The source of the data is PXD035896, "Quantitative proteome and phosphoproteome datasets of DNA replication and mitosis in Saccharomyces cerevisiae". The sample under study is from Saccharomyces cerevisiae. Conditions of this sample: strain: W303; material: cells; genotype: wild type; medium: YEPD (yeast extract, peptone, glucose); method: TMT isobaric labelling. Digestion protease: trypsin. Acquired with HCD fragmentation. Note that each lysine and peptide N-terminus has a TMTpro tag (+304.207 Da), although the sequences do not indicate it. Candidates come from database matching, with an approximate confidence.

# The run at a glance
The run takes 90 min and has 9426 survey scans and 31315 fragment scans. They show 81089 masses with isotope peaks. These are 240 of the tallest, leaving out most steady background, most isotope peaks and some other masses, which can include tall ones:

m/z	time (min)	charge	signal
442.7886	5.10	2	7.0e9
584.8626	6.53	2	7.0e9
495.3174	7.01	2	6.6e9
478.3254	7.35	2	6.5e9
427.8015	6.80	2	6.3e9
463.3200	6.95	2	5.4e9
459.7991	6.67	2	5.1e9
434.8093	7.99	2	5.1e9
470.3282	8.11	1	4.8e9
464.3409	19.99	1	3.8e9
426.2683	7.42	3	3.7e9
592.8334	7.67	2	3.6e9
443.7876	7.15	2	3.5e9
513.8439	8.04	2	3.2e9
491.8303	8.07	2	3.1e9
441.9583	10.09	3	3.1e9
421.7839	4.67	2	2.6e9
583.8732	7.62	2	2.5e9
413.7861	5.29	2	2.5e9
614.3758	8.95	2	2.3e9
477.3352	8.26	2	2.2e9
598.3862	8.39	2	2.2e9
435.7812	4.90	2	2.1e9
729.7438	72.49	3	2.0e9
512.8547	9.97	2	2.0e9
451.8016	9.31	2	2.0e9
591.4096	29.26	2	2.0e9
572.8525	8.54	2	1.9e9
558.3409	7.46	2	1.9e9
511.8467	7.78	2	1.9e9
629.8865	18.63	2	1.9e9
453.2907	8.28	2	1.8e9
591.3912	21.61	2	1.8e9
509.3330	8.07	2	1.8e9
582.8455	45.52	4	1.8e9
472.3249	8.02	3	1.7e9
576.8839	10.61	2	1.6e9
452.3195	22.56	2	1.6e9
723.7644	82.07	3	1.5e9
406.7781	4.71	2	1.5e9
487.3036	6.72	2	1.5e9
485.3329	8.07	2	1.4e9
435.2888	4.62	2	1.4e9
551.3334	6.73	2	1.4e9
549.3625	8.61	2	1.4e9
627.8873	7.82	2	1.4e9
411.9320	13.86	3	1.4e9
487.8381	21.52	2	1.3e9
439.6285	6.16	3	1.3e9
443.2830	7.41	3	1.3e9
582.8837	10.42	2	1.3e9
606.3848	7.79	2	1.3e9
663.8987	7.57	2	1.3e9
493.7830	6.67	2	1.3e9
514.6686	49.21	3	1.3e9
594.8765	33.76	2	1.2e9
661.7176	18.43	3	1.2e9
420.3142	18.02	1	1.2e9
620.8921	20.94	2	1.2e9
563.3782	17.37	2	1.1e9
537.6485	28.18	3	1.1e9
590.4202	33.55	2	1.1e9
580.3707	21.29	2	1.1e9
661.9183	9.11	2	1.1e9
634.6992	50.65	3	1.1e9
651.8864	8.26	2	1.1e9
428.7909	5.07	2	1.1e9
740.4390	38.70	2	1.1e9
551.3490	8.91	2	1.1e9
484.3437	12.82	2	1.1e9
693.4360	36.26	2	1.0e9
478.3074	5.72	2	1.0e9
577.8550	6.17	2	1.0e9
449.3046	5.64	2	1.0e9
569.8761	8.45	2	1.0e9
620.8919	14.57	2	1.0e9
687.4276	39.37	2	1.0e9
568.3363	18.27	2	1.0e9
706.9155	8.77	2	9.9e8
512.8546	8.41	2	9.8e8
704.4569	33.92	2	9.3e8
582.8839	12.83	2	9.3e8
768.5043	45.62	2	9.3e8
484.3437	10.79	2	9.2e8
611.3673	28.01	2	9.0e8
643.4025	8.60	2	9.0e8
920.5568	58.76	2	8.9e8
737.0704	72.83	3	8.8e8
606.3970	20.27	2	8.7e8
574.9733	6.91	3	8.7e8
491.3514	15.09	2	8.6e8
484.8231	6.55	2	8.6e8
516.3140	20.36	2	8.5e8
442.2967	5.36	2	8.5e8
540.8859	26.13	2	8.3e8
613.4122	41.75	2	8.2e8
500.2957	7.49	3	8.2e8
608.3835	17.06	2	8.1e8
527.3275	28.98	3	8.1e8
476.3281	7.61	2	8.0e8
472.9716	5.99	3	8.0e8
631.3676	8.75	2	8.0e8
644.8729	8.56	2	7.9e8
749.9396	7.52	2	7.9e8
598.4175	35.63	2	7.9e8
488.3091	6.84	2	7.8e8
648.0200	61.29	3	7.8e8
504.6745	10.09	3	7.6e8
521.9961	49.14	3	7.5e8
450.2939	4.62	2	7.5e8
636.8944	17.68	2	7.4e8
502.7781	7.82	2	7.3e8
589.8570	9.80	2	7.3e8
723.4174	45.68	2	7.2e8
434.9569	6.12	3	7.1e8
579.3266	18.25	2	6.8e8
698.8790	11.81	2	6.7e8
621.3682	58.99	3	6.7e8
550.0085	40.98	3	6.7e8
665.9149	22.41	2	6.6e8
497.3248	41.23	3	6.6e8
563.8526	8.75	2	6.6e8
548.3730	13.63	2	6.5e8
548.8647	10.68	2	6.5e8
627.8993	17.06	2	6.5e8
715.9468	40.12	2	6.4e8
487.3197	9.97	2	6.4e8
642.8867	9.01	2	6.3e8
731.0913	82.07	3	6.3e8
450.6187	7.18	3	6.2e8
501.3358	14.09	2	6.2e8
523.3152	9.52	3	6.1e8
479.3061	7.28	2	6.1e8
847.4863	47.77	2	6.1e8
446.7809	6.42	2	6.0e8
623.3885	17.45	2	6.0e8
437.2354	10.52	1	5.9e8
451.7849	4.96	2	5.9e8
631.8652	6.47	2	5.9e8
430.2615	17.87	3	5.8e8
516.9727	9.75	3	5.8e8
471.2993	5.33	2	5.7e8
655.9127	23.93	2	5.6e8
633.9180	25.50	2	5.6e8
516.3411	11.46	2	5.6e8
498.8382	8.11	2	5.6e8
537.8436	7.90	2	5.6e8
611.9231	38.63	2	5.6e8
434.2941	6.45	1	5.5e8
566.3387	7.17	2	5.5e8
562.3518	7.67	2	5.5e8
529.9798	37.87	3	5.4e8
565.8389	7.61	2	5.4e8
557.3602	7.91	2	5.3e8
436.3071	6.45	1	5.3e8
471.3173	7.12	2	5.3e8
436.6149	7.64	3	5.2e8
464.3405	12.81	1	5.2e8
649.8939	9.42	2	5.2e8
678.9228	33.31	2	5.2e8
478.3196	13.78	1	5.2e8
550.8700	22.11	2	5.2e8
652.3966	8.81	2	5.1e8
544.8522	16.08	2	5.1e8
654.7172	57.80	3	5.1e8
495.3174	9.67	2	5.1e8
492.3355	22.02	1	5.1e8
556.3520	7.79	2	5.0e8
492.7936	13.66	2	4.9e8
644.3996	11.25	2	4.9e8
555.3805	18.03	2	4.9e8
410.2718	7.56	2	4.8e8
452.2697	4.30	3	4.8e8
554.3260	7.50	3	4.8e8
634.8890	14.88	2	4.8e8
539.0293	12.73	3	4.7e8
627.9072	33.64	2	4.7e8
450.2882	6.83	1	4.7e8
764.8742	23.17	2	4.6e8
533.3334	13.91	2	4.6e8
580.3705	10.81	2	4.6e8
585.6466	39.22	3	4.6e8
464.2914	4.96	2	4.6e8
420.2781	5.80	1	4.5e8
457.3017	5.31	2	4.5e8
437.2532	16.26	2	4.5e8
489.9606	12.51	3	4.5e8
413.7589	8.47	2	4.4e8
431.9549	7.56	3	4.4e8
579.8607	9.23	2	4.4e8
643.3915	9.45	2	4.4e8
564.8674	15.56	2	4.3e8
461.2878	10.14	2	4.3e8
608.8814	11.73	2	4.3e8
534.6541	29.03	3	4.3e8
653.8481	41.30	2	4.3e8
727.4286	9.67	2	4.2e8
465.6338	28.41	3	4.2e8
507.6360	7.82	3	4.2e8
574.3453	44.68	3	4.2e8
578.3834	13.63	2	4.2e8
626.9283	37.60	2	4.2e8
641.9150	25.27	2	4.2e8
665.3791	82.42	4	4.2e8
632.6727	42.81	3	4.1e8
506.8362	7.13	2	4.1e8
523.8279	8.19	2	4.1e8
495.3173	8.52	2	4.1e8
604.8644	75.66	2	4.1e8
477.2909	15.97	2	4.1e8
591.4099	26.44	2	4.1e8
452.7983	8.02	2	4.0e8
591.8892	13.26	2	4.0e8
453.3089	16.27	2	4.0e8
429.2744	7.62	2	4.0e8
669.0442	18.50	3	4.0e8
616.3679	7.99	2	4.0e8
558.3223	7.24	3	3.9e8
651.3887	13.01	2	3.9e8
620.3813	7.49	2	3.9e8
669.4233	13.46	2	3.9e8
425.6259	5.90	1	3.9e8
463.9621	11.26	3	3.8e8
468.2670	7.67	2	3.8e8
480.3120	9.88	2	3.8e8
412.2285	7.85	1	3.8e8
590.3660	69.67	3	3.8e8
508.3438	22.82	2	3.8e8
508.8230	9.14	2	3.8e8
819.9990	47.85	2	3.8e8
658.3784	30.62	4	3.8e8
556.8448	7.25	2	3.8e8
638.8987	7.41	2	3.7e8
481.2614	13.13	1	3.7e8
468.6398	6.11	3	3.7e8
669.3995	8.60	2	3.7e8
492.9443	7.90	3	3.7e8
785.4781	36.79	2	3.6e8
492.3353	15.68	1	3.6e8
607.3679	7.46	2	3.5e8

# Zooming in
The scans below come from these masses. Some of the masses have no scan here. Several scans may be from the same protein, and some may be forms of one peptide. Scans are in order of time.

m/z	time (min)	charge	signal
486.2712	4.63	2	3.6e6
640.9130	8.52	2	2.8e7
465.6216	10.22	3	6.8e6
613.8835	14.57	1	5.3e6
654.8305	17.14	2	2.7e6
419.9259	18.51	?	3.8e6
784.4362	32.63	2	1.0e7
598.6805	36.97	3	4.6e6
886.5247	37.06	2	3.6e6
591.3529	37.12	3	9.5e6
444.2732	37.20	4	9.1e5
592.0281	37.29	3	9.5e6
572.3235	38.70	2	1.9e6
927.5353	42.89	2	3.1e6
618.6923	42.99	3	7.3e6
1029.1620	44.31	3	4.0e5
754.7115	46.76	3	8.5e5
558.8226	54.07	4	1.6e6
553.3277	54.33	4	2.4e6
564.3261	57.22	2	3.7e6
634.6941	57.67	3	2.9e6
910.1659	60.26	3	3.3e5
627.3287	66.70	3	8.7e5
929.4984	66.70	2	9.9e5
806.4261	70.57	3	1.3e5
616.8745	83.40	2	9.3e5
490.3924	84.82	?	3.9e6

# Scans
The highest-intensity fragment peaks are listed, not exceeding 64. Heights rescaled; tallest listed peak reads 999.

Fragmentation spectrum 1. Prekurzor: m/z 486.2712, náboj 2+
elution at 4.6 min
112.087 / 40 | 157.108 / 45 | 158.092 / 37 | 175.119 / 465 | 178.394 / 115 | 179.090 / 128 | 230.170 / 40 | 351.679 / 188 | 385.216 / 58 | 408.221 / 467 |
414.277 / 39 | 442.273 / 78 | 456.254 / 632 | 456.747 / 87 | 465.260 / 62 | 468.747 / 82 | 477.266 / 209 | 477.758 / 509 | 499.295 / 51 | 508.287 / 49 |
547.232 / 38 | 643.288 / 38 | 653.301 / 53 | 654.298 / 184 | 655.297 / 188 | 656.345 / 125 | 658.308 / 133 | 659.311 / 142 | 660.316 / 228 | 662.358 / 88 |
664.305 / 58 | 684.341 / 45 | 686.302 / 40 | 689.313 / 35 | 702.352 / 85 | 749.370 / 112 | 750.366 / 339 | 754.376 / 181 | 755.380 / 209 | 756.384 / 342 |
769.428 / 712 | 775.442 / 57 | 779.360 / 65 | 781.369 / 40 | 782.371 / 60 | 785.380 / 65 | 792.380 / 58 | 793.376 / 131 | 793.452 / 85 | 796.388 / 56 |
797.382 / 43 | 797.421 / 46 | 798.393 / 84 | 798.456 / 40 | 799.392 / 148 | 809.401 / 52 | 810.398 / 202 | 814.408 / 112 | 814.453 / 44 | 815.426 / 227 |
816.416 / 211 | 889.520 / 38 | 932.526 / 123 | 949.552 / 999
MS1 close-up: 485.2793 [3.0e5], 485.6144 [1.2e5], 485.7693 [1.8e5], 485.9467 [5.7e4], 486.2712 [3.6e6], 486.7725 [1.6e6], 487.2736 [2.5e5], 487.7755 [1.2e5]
Top hit: unknown

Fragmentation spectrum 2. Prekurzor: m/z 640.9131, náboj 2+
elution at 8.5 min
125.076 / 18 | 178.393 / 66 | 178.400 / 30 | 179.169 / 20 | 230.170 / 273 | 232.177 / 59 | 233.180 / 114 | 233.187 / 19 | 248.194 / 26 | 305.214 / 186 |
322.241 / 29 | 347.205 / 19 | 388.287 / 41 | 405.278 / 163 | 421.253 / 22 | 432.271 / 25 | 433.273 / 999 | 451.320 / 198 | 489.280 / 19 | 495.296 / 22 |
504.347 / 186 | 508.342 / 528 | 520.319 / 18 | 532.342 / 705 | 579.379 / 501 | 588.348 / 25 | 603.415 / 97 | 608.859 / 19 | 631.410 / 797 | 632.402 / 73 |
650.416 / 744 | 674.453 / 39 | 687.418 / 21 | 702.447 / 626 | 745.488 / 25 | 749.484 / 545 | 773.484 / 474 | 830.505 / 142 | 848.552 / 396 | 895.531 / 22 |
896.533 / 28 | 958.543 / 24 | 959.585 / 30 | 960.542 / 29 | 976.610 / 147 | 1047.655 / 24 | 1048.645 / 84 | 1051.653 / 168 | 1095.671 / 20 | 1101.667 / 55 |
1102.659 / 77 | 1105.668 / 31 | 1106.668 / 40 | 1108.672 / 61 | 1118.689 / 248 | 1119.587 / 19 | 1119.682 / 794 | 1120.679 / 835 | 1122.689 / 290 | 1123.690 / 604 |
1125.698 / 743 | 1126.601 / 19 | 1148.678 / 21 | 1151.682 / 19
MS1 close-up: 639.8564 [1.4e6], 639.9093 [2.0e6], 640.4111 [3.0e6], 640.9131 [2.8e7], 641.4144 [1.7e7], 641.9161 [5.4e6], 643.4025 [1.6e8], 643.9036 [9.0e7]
Top hit: QVVAAGK (fairly confident)
Marked peaks:
b(1)	433.273
b(3)	631.410
y(4)	650.416
b(2)	532.342
b(4)	702.447
y(5)	749.484
y(2)	508.342
y(3)	579.379
b(5)	773.484
y(6)	848.552
y(1)	451.320
intact tag	305.214
a(2)	504.347
a(1)	405.278
b(6)	830.505
a(3)	603.415
precursor-NH3++	632.402
a(4)	674.453
a(5)	745.488

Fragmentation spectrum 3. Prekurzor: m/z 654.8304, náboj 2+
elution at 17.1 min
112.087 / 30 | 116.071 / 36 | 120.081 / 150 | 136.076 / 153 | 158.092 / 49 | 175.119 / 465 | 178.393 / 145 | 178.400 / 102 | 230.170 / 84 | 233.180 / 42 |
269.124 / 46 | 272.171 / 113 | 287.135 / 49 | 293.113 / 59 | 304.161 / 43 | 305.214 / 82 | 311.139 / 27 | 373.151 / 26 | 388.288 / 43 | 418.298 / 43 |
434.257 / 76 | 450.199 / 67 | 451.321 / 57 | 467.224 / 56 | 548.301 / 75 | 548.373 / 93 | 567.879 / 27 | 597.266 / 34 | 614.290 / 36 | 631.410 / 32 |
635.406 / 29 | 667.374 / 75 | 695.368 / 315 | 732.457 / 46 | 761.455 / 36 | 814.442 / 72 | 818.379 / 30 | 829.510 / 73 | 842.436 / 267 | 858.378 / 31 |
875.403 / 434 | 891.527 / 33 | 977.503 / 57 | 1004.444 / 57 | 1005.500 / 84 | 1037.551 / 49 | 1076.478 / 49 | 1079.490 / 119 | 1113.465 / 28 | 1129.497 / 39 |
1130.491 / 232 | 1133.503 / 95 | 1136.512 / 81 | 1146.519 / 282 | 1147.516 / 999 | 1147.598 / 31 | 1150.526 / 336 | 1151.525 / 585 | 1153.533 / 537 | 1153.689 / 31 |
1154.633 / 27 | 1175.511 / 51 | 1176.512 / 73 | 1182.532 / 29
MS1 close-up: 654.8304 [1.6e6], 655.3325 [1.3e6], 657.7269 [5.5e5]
Top hit: EGGFFYER (confident)
Marked peaks:
y(1)	175.119
y(7)	875.403
b(4)	695.368
b(5)	842.436
Y immonium	136.076
F immonium	120.081
b(6)	1005.500
intact tag	305.214
b(1)	434.257
b(3)	548.301
a(4)	667.374
a(5)	814.442
y(3)-NH3	450.199
a(6)	977.503
y(3)	467.224
y(1)-NH3	158.092
y(2)-NH3	287.135
y(2)	304.161
y(4)	614.290
y(4)-NH3	597.266
y(7)-NH3	858.378
R-NH3 immonium	112.087
y(6)	818.379

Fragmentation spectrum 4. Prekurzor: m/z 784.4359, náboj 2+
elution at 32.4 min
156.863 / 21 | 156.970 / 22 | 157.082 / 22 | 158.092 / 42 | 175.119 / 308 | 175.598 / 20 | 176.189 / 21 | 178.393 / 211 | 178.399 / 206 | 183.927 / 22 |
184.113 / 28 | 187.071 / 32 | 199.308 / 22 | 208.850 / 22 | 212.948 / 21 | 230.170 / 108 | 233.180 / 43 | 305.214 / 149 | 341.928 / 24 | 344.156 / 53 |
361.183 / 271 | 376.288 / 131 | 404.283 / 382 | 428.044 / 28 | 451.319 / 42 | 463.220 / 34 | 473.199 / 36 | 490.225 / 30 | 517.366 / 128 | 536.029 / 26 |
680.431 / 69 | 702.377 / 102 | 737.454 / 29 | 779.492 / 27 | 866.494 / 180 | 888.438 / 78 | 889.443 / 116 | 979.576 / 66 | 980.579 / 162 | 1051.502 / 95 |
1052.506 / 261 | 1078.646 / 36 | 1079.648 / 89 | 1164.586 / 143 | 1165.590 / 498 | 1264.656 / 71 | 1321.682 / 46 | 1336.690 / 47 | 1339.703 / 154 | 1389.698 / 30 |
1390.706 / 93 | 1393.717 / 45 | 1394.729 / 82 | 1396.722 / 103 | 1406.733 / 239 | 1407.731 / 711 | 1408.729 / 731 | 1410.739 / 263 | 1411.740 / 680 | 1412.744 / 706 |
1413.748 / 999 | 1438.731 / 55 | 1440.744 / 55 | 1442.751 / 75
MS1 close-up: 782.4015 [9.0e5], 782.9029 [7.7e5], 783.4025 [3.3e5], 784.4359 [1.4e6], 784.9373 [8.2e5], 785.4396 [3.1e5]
Top hit: VIYGELVEGER (confident)
Marked peaks:
b(1)	404.283
y(1)	175.119
y(3)	361.183
b(5)	866.494
intact tag	305.214
y(10)	1164.586
a(1)	376.288
b(2)	517.366
y(6)	702.377
y(9)	1051.502
y(8)	888.438
b(3)	680.431
b(6)	979.576
y(3)-NH3	344.156
y(1)-NH3	158.092
b(7)	1078.646
y(4)-NH3	473.199
int(IYGE)	463.220
y(4)	490.225
b(4)	737.454

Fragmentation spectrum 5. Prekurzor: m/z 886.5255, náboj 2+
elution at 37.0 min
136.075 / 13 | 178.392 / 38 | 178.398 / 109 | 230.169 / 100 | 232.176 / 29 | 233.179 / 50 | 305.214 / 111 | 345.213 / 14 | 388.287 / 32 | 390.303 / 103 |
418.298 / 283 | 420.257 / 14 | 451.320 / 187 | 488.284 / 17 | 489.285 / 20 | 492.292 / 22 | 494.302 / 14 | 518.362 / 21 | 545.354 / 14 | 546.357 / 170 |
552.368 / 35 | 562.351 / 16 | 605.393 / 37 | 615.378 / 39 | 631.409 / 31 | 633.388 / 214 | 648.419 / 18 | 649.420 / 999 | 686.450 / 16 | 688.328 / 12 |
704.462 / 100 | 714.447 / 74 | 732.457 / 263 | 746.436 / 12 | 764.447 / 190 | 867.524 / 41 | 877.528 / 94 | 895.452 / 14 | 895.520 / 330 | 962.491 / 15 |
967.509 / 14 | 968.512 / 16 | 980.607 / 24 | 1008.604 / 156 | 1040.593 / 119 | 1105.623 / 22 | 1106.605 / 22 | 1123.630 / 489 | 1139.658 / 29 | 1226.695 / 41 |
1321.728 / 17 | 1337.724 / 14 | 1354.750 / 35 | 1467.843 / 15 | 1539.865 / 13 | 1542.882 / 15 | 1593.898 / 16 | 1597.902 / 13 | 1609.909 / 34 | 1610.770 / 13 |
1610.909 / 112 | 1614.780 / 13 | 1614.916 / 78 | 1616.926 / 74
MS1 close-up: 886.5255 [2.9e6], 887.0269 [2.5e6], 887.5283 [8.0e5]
Top hit: LQSVYIDPTK (confident)
Marked peaks:
y(3)	649.420
b(7)	1123.630
b(5)	895.520
b(1)	418.298
b(4)	732.457
b(3)	633.388
y(4)	764.447
y(1)	451.320
b(2)	546.357
b(6)	1008.604
y(6)	1040.593
intact tag	305.214
a(1)	390.303
a(4)	704.462
y(5)	877.528
b(4)-H2O	714.447
a(5)	867.524
y(8)	1226.695
b(3)-H2O	615.378
a(3)	605.393
y(2)	552.368
y(9)	1354.750
y(3)-H2O	631.409
y(7)	1139.658
a(6)	980.607
b(7)-NH3	1106.605
b(7)-H2O	1105.623
a(2)	518.362
b(9)	1321.728
y(9)-NH3	1337.724
Y immonium	136.075
y(4)-H2O	746.436

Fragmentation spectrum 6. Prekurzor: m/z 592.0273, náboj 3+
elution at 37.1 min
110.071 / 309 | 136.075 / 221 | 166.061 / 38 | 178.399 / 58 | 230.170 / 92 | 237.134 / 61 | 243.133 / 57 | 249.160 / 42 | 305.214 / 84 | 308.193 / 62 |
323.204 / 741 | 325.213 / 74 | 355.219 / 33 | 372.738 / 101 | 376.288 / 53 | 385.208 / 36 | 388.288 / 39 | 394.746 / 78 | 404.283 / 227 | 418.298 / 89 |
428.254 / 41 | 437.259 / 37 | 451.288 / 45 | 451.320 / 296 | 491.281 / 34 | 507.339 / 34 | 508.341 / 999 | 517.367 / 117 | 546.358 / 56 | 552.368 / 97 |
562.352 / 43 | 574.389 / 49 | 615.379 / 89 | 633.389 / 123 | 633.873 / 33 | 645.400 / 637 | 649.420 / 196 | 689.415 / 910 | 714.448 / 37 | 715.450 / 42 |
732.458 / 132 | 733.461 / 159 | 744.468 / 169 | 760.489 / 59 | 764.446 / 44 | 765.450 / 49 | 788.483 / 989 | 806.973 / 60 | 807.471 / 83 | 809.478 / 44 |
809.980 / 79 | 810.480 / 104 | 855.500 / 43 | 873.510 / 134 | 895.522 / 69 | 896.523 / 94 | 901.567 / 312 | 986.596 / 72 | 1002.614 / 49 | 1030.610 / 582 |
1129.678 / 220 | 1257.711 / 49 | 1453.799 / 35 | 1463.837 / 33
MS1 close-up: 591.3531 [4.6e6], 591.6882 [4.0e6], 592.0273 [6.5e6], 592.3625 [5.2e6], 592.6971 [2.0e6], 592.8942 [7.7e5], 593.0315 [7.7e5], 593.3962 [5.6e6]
Top hit: LQSVYIDPTK at M+2 (fairly confident)
Marked peaks:
y(1)	451.320
Y immonium	136.075
y(3)	649.420
b(4) 13C	733.461
b(4)	732.458
b(3)	633.389
y(2)	552.368
b(5) 13C	896.523
b(3)-H2O	615.379
b(1)	418.298
intact tag	305.214
y(3)++	325.213
b(5)	895.522
b(2)	546.358
y(4) 13C	765.450
y(4)	764.446
b(4)-H2O 13C	715.450
b(4)-H2O	714.448

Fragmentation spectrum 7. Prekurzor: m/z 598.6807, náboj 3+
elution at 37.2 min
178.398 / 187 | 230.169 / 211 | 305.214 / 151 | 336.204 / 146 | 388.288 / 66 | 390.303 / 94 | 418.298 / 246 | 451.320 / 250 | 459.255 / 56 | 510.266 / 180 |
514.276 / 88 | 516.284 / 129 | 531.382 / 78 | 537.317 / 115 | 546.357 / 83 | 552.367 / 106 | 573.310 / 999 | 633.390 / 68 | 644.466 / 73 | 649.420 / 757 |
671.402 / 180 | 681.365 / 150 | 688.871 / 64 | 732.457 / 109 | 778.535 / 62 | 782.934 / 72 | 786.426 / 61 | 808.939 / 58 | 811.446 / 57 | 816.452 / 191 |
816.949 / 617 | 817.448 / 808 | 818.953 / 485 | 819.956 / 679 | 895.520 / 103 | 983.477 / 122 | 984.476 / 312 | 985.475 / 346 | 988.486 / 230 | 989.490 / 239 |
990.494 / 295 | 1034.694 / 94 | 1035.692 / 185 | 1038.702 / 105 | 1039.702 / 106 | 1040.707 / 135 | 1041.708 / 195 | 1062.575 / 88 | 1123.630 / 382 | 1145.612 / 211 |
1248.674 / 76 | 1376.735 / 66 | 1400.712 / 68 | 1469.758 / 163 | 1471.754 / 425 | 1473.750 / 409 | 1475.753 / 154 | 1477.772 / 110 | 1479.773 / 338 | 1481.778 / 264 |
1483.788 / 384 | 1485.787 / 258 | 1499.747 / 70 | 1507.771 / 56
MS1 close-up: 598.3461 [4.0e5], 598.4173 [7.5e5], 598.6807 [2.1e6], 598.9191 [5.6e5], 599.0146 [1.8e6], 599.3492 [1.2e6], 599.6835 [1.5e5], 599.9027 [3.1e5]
Compared with scan 5, this peptide measures about 21.98 Da heavier. Shared peaks include scan 5's b(1), b(2), b(3), b(4), b(5), y(1), y(2) and y(3). Shifted by that mass: that scan's b(7) to 1145.612, y(4) to 786.426, y(6) to 1062.575, y(8) to 1248.674, y(9) to 1376.735.
Top hit: LQSVYIDPTK plus a sodium ion in place of a proton (+21.982 Da), site not determined (fairly confident)
Marked peaks:
y(3)	649.420
y(1)	451.320
b(1)	418.298
b(7)	1145.612
intact tag	305.214
b(4)	732.457
y(2)	552.367
b(5)	895.520
a(1)	390.303
y(6)	1062.575
b(2)	546.357
y(8)	1248.674
b(3)	633.390
y(9)	1376.735
y(9)++	688.871
y(4)	786.426

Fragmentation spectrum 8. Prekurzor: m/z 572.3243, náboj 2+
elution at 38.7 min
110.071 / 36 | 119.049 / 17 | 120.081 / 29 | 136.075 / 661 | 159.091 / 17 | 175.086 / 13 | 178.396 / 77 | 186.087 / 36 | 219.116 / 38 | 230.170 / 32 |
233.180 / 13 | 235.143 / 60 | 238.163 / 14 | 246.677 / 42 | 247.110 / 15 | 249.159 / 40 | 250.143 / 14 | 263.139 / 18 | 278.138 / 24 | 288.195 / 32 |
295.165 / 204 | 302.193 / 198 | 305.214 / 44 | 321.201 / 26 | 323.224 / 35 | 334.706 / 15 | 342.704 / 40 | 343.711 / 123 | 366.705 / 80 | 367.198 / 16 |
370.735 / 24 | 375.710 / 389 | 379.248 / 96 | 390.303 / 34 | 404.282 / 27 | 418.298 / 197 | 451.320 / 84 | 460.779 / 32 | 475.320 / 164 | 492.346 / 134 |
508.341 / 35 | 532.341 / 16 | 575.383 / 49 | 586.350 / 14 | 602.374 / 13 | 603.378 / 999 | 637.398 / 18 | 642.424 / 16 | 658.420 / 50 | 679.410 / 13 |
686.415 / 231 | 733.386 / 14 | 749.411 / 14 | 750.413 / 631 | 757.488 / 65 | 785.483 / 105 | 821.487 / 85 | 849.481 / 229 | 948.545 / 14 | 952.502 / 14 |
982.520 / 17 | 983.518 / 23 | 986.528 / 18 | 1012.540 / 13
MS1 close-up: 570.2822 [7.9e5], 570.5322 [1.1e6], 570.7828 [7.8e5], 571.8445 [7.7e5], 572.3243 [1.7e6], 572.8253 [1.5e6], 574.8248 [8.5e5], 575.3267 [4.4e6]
Top hit: LGQM(ox)VYI (confident)
Marked peaks:
b(3)	603.378
Y immonium	136.075
b(4)	750.413
b(4)-CH4SO	686.415
b(5)	849.481
y(2)	295.165
b(1)	418.298
b(2)	475.320
b(5)-CH4SO	785.483
a(5)	821.487
int(VY-CO)	235.143
a(3)	575.383
intact tag	305.214
int(M(ox)V-CO)	219.116
int(GQ)	186.087
a(1)	390.303
int(VY)	263.139
int(M(ox)V)	247.110
b(3)-NH3	586.350
b(4)-NH3	733.386
b(6)-CH4SO	948.545
b(6)	1012.540

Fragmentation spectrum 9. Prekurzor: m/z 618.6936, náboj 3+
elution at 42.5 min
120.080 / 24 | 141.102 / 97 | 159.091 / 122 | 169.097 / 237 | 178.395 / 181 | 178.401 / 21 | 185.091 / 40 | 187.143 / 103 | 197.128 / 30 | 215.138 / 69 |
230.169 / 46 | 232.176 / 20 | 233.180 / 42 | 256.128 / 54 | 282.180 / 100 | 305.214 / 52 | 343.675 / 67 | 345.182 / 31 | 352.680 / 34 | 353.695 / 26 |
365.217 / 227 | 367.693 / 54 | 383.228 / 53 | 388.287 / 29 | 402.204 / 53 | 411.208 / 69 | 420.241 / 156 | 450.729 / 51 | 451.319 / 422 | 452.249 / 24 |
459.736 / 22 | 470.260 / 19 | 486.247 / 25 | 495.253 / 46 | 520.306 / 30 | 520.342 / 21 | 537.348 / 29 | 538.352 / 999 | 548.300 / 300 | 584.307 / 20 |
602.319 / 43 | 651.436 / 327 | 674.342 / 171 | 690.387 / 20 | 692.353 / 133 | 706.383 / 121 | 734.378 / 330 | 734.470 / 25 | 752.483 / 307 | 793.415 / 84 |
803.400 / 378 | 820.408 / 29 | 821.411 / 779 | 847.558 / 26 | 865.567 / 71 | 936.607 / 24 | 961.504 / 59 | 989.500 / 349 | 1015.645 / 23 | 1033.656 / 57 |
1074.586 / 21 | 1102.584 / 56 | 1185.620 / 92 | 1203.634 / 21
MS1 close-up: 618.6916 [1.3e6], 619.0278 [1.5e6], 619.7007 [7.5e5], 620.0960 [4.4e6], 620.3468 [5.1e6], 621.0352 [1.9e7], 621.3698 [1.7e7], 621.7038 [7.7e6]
Top hit: DQWSPALTLSK (confident)
Marked peaks:
y(2)	538.352
b(4)	821.411
y(1)	451.319
b(4)-H2O	803.400
b(6)	989.500
b(3)	734.378
y(3)	651.436
y(4)	752.483
b(2)	548.300
int(PA)	169.097
b(1)	420.241
W immonium	159.091
a(3)	706.383
int(LT-CO)	187.143
int(PAL)	282.180
int(PA-CO)	141.102
b(8)-H2O	1185.620
a(4)	793.415
y(5)	865.567
int(LT)	215.138
a(6)	961.504
y(7)	1033.656
b(7)	1102.584
int(SPA)	256.128
int(PALT)	383.228
intact tag	305.214
int(SP)	185.091
a(2)	520.306
int(LT-H2O)	197.128
y(5)-H2O	847.558
y(4)-H2O	734.470
y(6)	936.607
y(7)-H2O	1015.645
b(8)	1203.634
a(7)	1074.586
y(2)-H2O	520.342

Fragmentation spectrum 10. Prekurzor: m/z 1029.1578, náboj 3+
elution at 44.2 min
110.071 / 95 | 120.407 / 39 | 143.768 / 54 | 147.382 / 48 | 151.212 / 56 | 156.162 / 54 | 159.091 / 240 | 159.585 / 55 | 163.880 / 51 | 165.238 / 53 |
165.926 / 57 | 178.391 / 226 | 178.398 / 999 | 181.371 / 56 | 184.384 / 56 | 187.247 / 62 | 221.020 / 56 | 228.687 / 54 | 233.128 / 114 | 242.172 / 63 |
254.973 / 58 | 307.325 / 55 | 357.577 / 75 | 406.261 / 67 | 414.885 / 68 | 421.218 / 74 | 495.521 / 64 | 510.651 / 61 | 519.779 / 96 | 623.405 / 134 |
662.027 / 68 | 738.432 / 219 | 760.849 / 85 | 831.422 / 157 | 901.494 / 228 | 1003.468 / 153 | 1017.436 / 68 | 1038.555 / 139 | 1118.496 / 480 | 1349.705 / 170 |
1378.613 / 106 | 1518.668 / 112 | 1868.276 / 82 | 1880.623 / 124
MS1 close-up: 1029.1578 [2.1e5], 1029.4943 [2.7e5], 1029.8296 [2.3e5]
Top hit: TFYDGDDPYWTAPDVHYDATK (confident)
Marked peaks:
b(7)	1118.496
W immonium	159.091
y(5)	901.494
y(4)	738.432
y(9)	1349.705
b(4)	831.422
b(6)	1003.468
y(6)	1038.555
y(3)	623.405
b(9)	1378.613
y(6)++	519.779
H immonium	110.071
b(1)	406.261

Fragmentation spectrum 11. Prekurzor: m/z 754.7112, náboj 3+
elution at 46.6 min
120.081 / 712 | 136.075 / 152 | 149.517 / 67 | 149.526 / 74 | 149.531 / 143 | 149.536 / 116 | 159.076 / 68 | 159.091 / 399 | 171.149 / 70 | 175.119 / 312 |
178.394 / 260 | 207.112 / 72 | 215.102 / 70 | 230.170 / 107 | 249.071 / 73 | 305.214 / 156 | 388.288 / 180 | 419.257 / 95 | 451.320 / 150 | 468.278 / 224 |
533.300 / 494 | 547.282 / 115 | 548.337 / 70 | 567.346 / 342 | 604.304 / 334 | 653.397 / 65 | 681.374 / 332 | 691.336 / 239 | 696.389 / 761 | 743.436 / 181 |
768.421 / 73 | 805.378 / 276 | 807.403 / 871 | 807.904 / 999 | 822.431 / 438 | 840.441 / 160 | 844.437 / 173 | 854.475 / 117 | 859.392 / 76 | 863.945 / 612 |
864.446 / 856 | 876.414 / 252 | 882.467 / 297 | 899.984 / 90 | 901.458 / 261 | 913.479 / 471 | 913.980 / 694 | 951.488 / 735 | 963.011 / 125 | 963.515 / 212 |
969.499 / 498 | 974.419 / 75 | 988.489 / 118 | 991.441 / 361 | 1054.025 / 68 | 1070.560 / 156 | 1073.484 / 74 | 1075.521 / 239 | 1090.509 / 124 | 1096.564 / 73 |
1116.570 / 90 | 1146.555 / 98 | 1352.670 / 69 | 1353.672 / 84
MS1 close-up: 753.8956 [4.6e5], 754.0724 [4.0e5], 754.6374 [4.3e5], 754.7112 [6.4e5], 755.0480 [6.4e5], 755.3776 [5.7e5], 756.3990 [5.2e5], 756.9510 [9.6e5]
Top hit: YVEWSFASSGYKDD (confident)
Marked peaks:
b(3)	696.389
b(5)-H2O	951.488
F immonium	120.081
b(5)	969.499
W immonium	159.091
b(2)	567.346
y(3)	681.374
b(4)	882.467
y(5)	901.458
y(7)	1075.521
b(1)	468.278
y(4)	844.437
intact tag	305.214
Y immonium	136.075
y(6)	988.489
a(4)	854.475
y(8)	1146.555
b(6)	1116.570
y(2)	249.071
int(GYKD)	768.421
int(GYK)	653.397

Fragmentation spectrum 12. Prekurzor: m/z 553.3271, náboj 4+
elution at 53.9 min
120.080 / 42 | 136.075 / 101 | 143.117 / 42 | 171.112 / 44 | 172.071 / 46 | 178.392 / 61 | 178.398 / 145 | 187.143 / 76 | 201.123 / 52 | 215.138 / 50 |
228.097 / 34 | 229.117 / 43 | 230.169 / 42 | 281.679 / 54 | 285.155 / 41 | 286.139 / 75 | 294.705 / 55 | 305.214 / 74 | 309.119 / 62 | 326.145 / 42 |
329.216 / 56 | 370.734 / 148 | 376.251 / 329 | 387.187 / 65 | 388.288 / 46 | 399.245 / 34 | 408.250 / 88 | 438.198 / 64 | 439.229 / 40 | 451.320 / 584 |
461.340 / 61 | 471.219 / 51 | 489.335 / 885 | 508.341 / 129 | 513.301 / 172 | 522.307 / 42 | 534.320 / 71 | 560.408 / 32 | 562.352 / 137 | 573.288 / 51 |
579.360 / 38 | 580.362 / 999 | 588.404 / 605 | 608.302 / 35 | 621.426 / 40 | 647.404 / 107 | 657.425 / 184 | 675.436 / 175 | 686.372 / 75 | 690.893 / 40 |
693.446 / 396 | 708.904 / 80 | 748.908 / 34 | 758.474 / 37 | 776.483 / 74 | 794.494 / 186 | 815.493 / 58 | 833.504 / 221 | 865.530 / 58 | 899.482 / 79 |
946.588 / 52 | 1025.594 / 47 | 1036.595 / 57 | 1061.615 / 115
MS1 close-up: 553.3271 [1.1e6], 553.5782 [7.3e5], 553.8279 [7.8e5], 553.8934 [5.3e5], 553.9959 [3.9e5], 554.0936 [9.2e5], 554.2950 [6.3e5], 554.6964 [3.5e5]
Top hit: AIVSTGLDLGNATIEK (confident)
Marked peaks:
y(2)	580.362
b(2)	489.335
b(3)	588.404
y(1)	451.320
y(3)	693.446
b(1)	376.251
b(6)	833.504
y(4)	794.494
b(4)-H2O	657.425
b(4)	675.436
y(2)-H2O	562.352
b(8)	1061.615
y(11)-H2O++	708.904
int(TI-CO)	187.143
int(GLD)	286.139
intact tag	305.214
b(5)	776.483
int(TGLD)	387.187
a(2)	461.340
b(6)-H2O	815.493
y(5)	865.530
y(7)	1036.595
y(2)-H2O++	281.679
b(7)	946.588
int(LD-CO)	201.123
int(TI)	215.138
int(GN)	172.071
int(GL)	171.112
int(LD)	229.117
int(GL-CO)	143.117
int(LGN)	285.155
b(5)-H2O	758.474
a(3)	560.408

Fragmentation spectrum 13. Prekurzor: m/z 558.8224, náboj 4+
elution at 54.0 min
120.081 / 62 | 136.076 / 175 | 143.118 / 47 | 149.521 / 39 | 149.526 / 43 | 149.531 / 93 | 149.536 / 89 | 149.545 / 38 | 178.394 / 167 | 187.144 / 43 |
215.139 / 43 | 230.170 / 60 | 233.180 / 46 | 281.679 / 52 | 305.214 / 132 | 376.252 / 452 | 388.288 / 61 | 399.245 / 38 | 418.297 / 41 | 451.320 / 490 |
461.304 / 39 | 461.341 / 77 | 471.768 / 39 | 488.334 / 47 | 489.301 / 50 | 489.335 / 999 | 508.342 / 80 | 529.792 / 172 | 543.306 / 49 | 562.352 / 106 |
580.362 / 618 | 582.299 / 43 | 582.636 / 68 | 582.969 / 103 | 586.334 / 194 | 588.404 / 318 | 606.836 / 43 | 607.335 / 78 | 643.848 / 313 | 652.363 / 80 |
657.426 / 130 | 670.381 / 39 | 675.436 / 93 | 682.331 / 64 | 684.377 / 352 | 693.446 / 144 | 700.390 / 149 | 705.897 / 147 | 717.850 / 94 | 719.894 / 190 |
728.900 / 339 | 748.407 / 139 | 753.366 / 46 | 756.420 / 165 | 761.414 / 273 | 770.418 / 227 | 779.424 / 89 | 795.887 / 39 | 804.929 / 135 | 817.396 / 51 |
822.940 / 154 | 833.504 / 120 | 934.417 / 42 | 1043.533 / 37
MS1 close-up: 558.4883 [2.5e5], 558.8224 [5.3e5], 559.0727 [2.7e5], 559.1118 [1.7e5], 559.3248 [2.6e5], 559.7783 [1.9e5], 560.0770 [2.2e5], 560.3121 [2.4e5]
Top hit: none found

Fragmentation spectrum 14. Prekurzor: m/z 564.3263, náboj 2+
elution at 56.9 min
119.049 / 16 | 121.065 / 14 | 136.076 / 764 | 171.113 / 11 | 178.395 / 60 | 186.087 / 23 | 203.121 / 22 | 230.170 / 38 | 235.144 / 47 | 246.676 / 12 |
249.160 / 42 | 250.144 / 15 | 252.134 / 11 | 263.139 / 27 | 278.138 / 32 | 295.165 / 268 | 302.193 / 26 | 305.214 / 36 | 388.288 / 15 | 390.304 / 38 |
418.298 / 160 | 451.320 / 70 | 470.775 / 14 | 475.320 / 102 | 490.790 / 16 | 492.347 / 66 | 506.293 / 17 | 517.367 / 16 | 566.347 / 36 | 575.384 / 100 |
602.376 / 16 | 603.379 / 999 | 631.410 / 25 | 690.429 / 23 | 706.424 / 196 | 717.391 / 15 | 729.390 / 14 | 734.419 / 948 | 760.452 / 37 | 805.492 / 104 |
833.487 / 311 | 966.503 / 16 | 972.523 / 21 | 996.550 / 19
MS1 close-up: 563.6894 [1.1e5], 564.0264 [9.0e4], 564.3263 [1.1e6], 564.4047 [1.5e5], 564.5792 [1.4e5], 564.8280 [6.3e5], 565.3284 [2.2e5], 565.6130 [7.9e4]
Against scan 8, the neutral mass is about 16.00 Da lighter. Recurring here: scan 8's b(1), b(2), b(3) and y(2). Moved by the same mass: scan 8's b(4) to 734.419, b(5) to 833.487, b(6) to 996.550.
Top hit: LGQMVYI (confident)
Marked peaks:
b(3)	603.379
b(4)	734.419
Y immonium	136.076
b(5)	833.487
y(2)	295.165
a(4)	706.424
b(1)	418.298
a(5)	805.492
b(2)	475.320
a(3)	575.384
int(VY-CO)	235.144
a(1)	390.304
intact tag	305.214
int(VY)	263.139
int(GQ)	186.087
b(6)	996.550
b(4)-NH3	717.391

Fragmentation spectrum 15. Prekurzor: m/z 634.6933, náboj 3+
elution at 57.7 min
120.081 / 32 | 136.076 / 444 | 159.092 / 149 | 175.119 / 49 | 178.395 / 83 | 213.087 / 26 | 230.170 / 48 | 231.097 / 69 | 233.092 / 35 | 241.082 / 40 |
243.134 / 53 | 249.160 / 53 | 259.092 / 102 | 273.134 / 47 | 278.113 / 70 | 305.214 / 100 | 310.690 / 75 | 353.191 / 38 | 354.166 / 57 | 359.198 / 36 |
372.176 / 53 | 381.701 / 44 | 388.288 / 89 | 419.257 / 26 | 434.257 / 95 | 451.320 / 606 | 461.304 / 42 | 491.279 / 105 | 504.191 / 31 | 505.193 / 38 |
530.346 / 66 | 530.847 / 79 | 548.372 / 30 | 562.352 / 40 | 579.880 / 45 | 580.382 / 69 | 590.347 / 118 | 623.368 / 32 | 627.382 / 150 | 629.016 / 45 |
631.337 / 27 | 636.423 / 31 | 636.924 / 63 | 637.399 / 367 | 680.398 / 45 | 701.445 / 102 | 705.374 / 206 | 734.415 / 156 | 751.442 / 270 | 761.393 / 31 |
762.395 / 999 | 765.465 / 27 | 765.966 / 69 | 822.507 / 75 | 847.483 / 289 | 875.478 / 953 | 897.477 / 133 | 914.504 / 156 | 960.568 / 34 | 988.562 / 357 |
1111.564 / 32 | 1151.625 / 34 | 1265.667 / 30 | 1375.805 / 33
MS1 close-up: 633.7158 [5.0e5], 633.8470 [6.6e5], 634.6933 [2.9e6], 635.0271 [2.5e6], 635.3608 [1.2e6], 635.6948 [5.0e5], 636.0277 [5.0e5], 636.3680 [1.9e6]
Top hit: EGVDGLLYNWK (confident)
Marked peaks:
b(5)	762.395
b(6)	875.478
y(1)	451.320
Y immonium	136.076
y(2)	637.399
b(7)	988.562
a(6)	847.483
y(3)	751.442
b(4)	705.374
y(4)	914.504
y(3)-NH3	734.415
W immonium	159.092
y(4)-NH3	897.477
b(3)	590.347
b(2)	491.279
intact tag	305.214
b(1)	434.257
y(2)-NH3++	310.690
int(YN)	278.113
precursor-NH3+++	629.016
a(3)	562.352
b(8)	1151.625
a(7)	960.568
b(9)	1265.667

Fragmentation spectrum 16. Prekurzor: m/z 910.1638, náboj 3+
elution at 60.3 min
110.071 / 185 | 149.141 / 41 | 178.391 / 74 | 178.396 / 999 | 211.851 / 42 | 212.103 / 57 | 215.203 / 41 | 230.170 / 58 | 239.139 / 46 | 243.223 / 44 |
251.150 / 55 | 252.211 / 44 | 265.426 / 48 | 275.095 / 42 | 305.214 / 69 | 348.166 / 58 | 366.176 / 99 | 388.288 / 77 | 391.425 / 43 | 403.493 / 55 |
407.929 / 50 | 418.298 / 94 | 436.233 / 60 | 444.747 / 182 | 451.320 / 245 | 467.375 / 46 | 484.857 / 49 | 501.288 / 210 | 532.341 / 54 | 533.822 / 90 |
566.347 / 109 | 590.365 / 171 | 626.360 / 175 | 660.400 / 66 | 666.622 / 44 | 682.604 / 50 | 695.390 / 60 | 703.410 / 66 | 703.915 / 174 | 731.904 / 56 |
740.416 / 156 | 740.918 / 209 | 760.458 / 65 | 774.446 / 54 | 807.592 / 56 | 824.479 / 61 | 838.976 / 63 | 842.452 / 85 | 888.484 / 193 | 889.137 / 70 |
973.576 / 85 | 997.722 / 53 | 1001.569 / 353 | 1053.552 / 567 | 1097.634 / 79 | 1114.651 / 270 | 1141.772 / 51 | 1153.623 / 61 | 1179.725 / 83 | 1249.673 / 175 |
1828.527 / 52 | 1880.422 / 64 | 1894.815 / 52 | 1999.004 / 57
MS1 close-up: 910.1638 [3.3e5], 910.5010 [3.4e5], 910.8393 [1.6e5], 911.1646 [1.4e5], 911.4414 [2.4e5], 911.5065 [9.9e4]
Top hit: LNQNNLIHLDPVPNFEDK (fairly confident)
Marked peaks:
y(6)	1053.552
b(6)	1001.569
b(7)	1114.651
y(1)	451.320
b(10)++ 13C	740.918
b(5)	888.484
H immonium	110.071
b(8)++	626.360
y(8)	1249.673
b(10)++	740.416
y(2)	566.347
int(HLD)	366.176
b(1)	418.298
a(6)	973.576
y(4)	842.452
b(7)-NH3	1097.634
intact tag	305.214
b(3)	660.400
y(3)	695.390
int(PN)	212.103
b(10)-NH3++	731.904
int(IH)	251.150
b(2)	532.341
b(4)	774.446

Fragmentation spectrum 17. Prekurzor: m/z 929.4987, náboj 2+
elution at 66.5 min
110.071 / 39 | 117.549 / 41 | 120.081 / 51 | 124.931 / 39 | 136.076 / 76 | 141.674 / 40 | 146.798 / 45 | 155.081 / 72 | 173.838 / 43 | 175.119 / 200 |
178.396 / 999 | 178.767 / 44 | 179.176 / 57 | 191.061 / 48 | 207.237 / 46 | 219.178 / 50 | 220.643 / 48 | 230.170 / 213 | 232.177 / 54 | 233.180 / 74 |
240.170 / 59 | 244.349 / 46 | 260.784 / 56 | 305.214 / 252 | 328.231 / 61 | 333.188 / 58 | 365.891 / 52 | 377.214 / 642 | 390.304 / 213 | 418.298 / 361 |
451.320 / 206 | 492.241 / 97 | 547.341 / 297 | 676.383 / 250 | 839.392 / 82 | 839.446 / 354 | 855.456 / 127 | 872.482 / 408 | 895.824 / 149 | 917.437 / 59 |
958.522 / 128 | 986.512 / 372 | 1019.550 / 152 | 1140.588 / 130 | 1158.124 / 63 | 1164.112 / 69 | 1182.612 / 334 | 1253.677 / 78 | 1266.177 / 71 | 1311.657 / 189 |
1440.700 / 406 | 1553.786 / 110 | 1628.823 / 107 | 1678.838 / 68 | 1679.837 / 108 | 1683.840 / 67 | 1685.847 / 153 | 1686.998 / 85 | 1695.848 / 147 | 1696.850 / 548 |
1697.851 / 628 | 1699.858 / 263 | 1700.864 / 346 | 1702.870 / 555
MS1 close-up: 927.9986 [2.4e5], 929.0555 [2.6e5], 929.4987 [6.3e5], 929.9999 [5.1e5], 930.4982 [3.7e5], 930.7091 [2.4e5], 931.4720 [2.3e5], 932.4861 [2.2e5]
Top hit: IEEYFPGILDTTR (confident)
Marked peaks:
y(3)	377.214
y(8)	872.482
y(12)	1440.700
b(5)	986.512
b(1)	418.298
b(4)	839.446
y(10)	1182.612
b(2)	547.341
intact tag	305.214
b(3)	676.383
a(1)	390.304
y(1)	175.119
y(11)	1311.657
y(9)	1019.550
b(7)	1140.588
a(5)	958.522
y(8)-NH3	855.456
y(4)	492.241
b(8)	1253.677
Y immonium	136.076
int(PG)	155.081
F immonium	120.081

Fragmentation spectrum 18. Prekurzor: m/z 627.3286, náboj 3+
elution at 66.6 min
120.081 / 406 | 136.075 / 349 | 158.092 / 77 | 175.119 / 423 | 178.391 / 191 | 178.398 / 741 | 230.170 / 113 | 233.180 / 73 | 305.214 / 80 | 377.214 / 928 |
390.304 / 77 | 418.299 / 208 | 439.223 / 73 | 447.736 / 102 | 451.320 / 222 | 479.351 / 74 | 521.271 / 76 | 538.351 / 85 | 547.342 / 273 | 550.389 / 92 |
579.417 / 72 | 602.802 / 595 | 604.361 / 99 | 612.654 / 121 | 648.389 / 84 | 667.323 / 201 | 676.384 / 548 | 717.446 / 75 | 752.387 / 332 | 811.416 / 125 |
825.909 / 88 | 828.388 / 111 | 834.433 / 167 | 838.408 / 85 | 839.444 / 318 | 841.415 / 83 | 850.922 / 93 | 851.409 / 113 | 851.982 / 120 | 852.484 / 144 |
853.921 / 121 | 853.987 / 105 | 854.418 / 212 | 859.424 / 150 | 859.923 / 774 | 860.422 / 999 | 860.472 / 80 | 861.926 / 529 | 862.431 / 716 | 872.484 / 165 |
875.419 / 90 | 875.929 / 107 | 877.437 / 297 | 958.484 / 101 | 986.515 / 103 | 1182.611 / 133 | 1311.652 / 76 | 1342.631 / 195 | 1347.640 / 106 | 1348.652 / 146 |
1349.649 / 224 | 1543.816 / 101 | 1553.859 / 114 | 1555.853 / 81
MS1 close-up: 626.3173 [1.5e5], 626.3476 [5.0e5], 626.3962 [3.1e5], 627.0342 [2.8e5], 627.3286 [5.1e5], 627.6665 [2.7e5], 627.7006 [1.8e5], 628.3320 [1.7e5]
Against scan 17, this peptide measures about 21.98 Da heavier. The peaks in common include that scan's b(1), b(2), b(3), b(4), b(5), y(1) and y(3).
Top hit: IEEYFPGILDTTR with a sodium ion in place of a proton (+21.982 Da) (unlocalised) (fairly confident)
Marked peaks:
y(3)	377.214
y(10)++	602.802
b(3)	676.384
y(1)	175.119
F immonium	120.081
Y immonium	136.075
b(4)	839.444
y(8)-NH3	877.437
b(2)	547.342
b(1)	418.299
y(11)++	667.323
b(5)	986.515
y(8)++	447.736
a(3)	648.389
intact tag	305.214
a(1)	390.304
y(1)-NH3	158.092
y(9)++	521.271
y(8)-NH3++	439.223

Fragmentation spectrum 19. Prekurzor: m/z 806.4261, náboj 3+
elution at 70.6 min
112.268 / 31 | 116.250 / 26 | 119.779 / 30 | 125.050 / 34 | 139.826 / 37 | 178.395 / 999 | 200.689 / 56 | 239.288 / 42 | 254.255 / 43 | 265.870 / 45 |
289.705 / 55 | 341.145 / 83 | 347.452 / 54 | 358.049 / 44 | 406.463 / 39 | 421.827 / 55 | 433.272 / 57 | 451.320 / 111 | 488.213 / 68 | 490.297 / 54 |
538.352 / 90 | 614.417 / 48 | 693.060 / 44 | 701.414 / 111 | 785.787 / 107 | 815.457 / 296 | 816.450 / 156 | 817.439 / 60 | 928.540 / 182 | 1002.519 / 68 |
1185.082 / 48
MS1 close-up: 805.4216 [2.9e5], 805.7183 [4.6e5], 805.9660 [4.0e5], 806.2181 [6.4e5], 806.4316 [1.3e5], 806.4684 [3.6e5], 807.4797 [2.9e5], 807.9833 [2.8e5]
Top hit: QGPLDIPENFWDYSK (confident)
Marked peaks:
b(5)	815.457
b(6)	928.540
y(4)	816.450
y(1)	451.320
y(3)	701.414
y(2)	538.352
int(PEN)	341.145
int(PENF)	488.213
y(5)	1002.519
b(1)	433.272
b(2)	490.297

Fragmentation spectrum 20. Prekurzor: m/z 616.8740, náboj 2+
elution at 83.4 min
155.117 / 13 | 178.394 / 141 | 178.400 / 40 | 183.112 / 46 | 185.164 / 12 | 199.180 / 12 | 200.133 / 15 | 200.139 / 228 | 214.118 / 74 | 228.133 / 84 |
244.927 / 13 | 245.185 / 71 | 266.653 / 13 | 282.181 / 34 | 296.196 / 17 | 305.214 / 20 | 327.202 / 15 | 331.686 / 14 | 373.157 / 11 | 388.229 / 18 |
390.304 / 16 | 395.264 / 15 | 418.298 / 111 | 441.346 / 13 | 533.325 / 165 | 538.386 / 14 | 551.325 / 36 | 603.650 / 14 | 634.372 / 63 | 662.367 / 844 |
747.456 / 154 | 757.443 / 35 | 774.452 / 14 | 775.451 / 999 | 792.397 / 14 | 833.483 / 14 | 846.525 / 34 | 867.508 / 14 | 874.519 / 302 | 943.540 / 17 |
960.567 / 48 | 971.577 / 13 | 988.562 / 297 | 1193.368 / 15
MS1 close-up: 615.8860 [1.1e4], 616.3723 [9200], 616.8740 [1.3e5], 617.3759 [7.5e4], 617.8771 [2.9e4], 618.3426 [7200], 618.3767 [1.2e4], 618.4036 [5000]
Top hit: LDELVNLL (confident)
Marked peaks:
b(4)	775.451
b(3)	662.367
b(5)	874.519
b(6)	988.562
int(NL-CO)	200.139
b(2)	533.325
a(4)	747.456
b(1)	418.298
int(NL)	228.133
int(VN)	214.118
y(2)	245.185
a(3)	634.372
a(6)	960.567
b(4)-H2O	757.443
a(5)	846.525
intact tag	305.214
a(1)	390.304
int(LVN)	327.202

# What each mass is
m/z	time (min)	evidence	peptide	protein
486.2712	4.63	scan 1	no label	-
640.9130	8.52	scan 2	QVVAAGK	PET10
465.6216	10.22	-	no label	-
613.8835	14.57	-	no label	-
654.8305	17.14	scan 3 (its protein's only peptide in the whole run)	EGGFFYER	KTR1 (rests on one peptide)
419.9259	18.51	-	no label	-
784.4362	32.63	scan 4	VIYGELVEGER	MRPS35
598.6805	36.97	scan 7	LQSVYIDPTK with a sodium ion in place of a proton (+21.982 Da) (unlocalised)	PET10
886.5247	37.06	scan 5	LQSVYIDPTK	PET10
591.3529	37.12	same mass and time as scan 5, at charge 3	LQSVYIDPTK	PET10
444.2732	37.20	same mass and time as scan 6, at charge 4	LQSVYIDPTK at M+2	PET10
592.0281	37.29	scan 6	LQSVYIDPTK at M+2	PET10
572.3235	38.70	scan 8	LGQM(ox)VYI	MRPS35
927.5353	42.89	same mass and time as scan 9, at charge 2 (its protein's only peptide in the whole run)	DQWSPALTLSK	UBC4 (or a close relative) (rests on one peptide)
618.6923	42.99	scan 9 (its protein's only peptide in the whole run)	DQWSPALTLSK	UBC4 (or a close relative) (rests on one peptide)
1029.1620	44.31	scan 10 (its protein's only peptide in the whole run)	TFYDGDDPYWTAPDVHYDATK	KRE6 (rests on one peptide)
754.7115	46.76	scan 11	YVEWSFASSGYKDD	PPN1
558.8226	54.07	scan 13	no label	-
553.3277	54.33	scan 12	AIVSTGLDLGNATIEK	PET10
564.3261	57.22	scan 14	LGQMVYI	MRPS35
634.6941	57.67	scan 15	EGVDGLLYNWK	PET10
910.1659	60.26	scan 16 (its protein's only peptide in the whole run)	LNQNNLIHLDPVPNFEDK	AFT1 (rests on one peptide)
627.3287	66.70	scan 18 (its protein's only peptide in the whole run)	IEEYFPGILDTTR, carrying a sodium ion in place of a proton (+21.982 Da) at an undetermined site	PPA2 (rests on one peptide)
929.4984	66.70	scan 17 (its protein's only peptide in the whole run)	IEEYFPGILDTTR	PPA2 (rests on one peptide)
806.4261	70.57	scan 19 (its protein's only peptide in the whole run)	QGPLDIPENFWDYSK	YNL035C (rests on one peptide)
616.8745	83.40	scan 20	LDELVNLL	PET10
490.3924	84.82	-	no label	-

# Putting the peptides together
- Scans 2, 5, 6, 7, 12, 15 and 20: 5 peptides of Protein PET10 (PET10, P36139). These scans cover residues 72-78, 84-91, 95-105, 213-222 and 249-264 of its 283 residues.
- Scans 4, 8 and 14: 2 peptides of Small ribosomal subunit protein mS45 (MRPS35, P53292). These scans cover residues 294-304 and 339-345 of its 345 residues.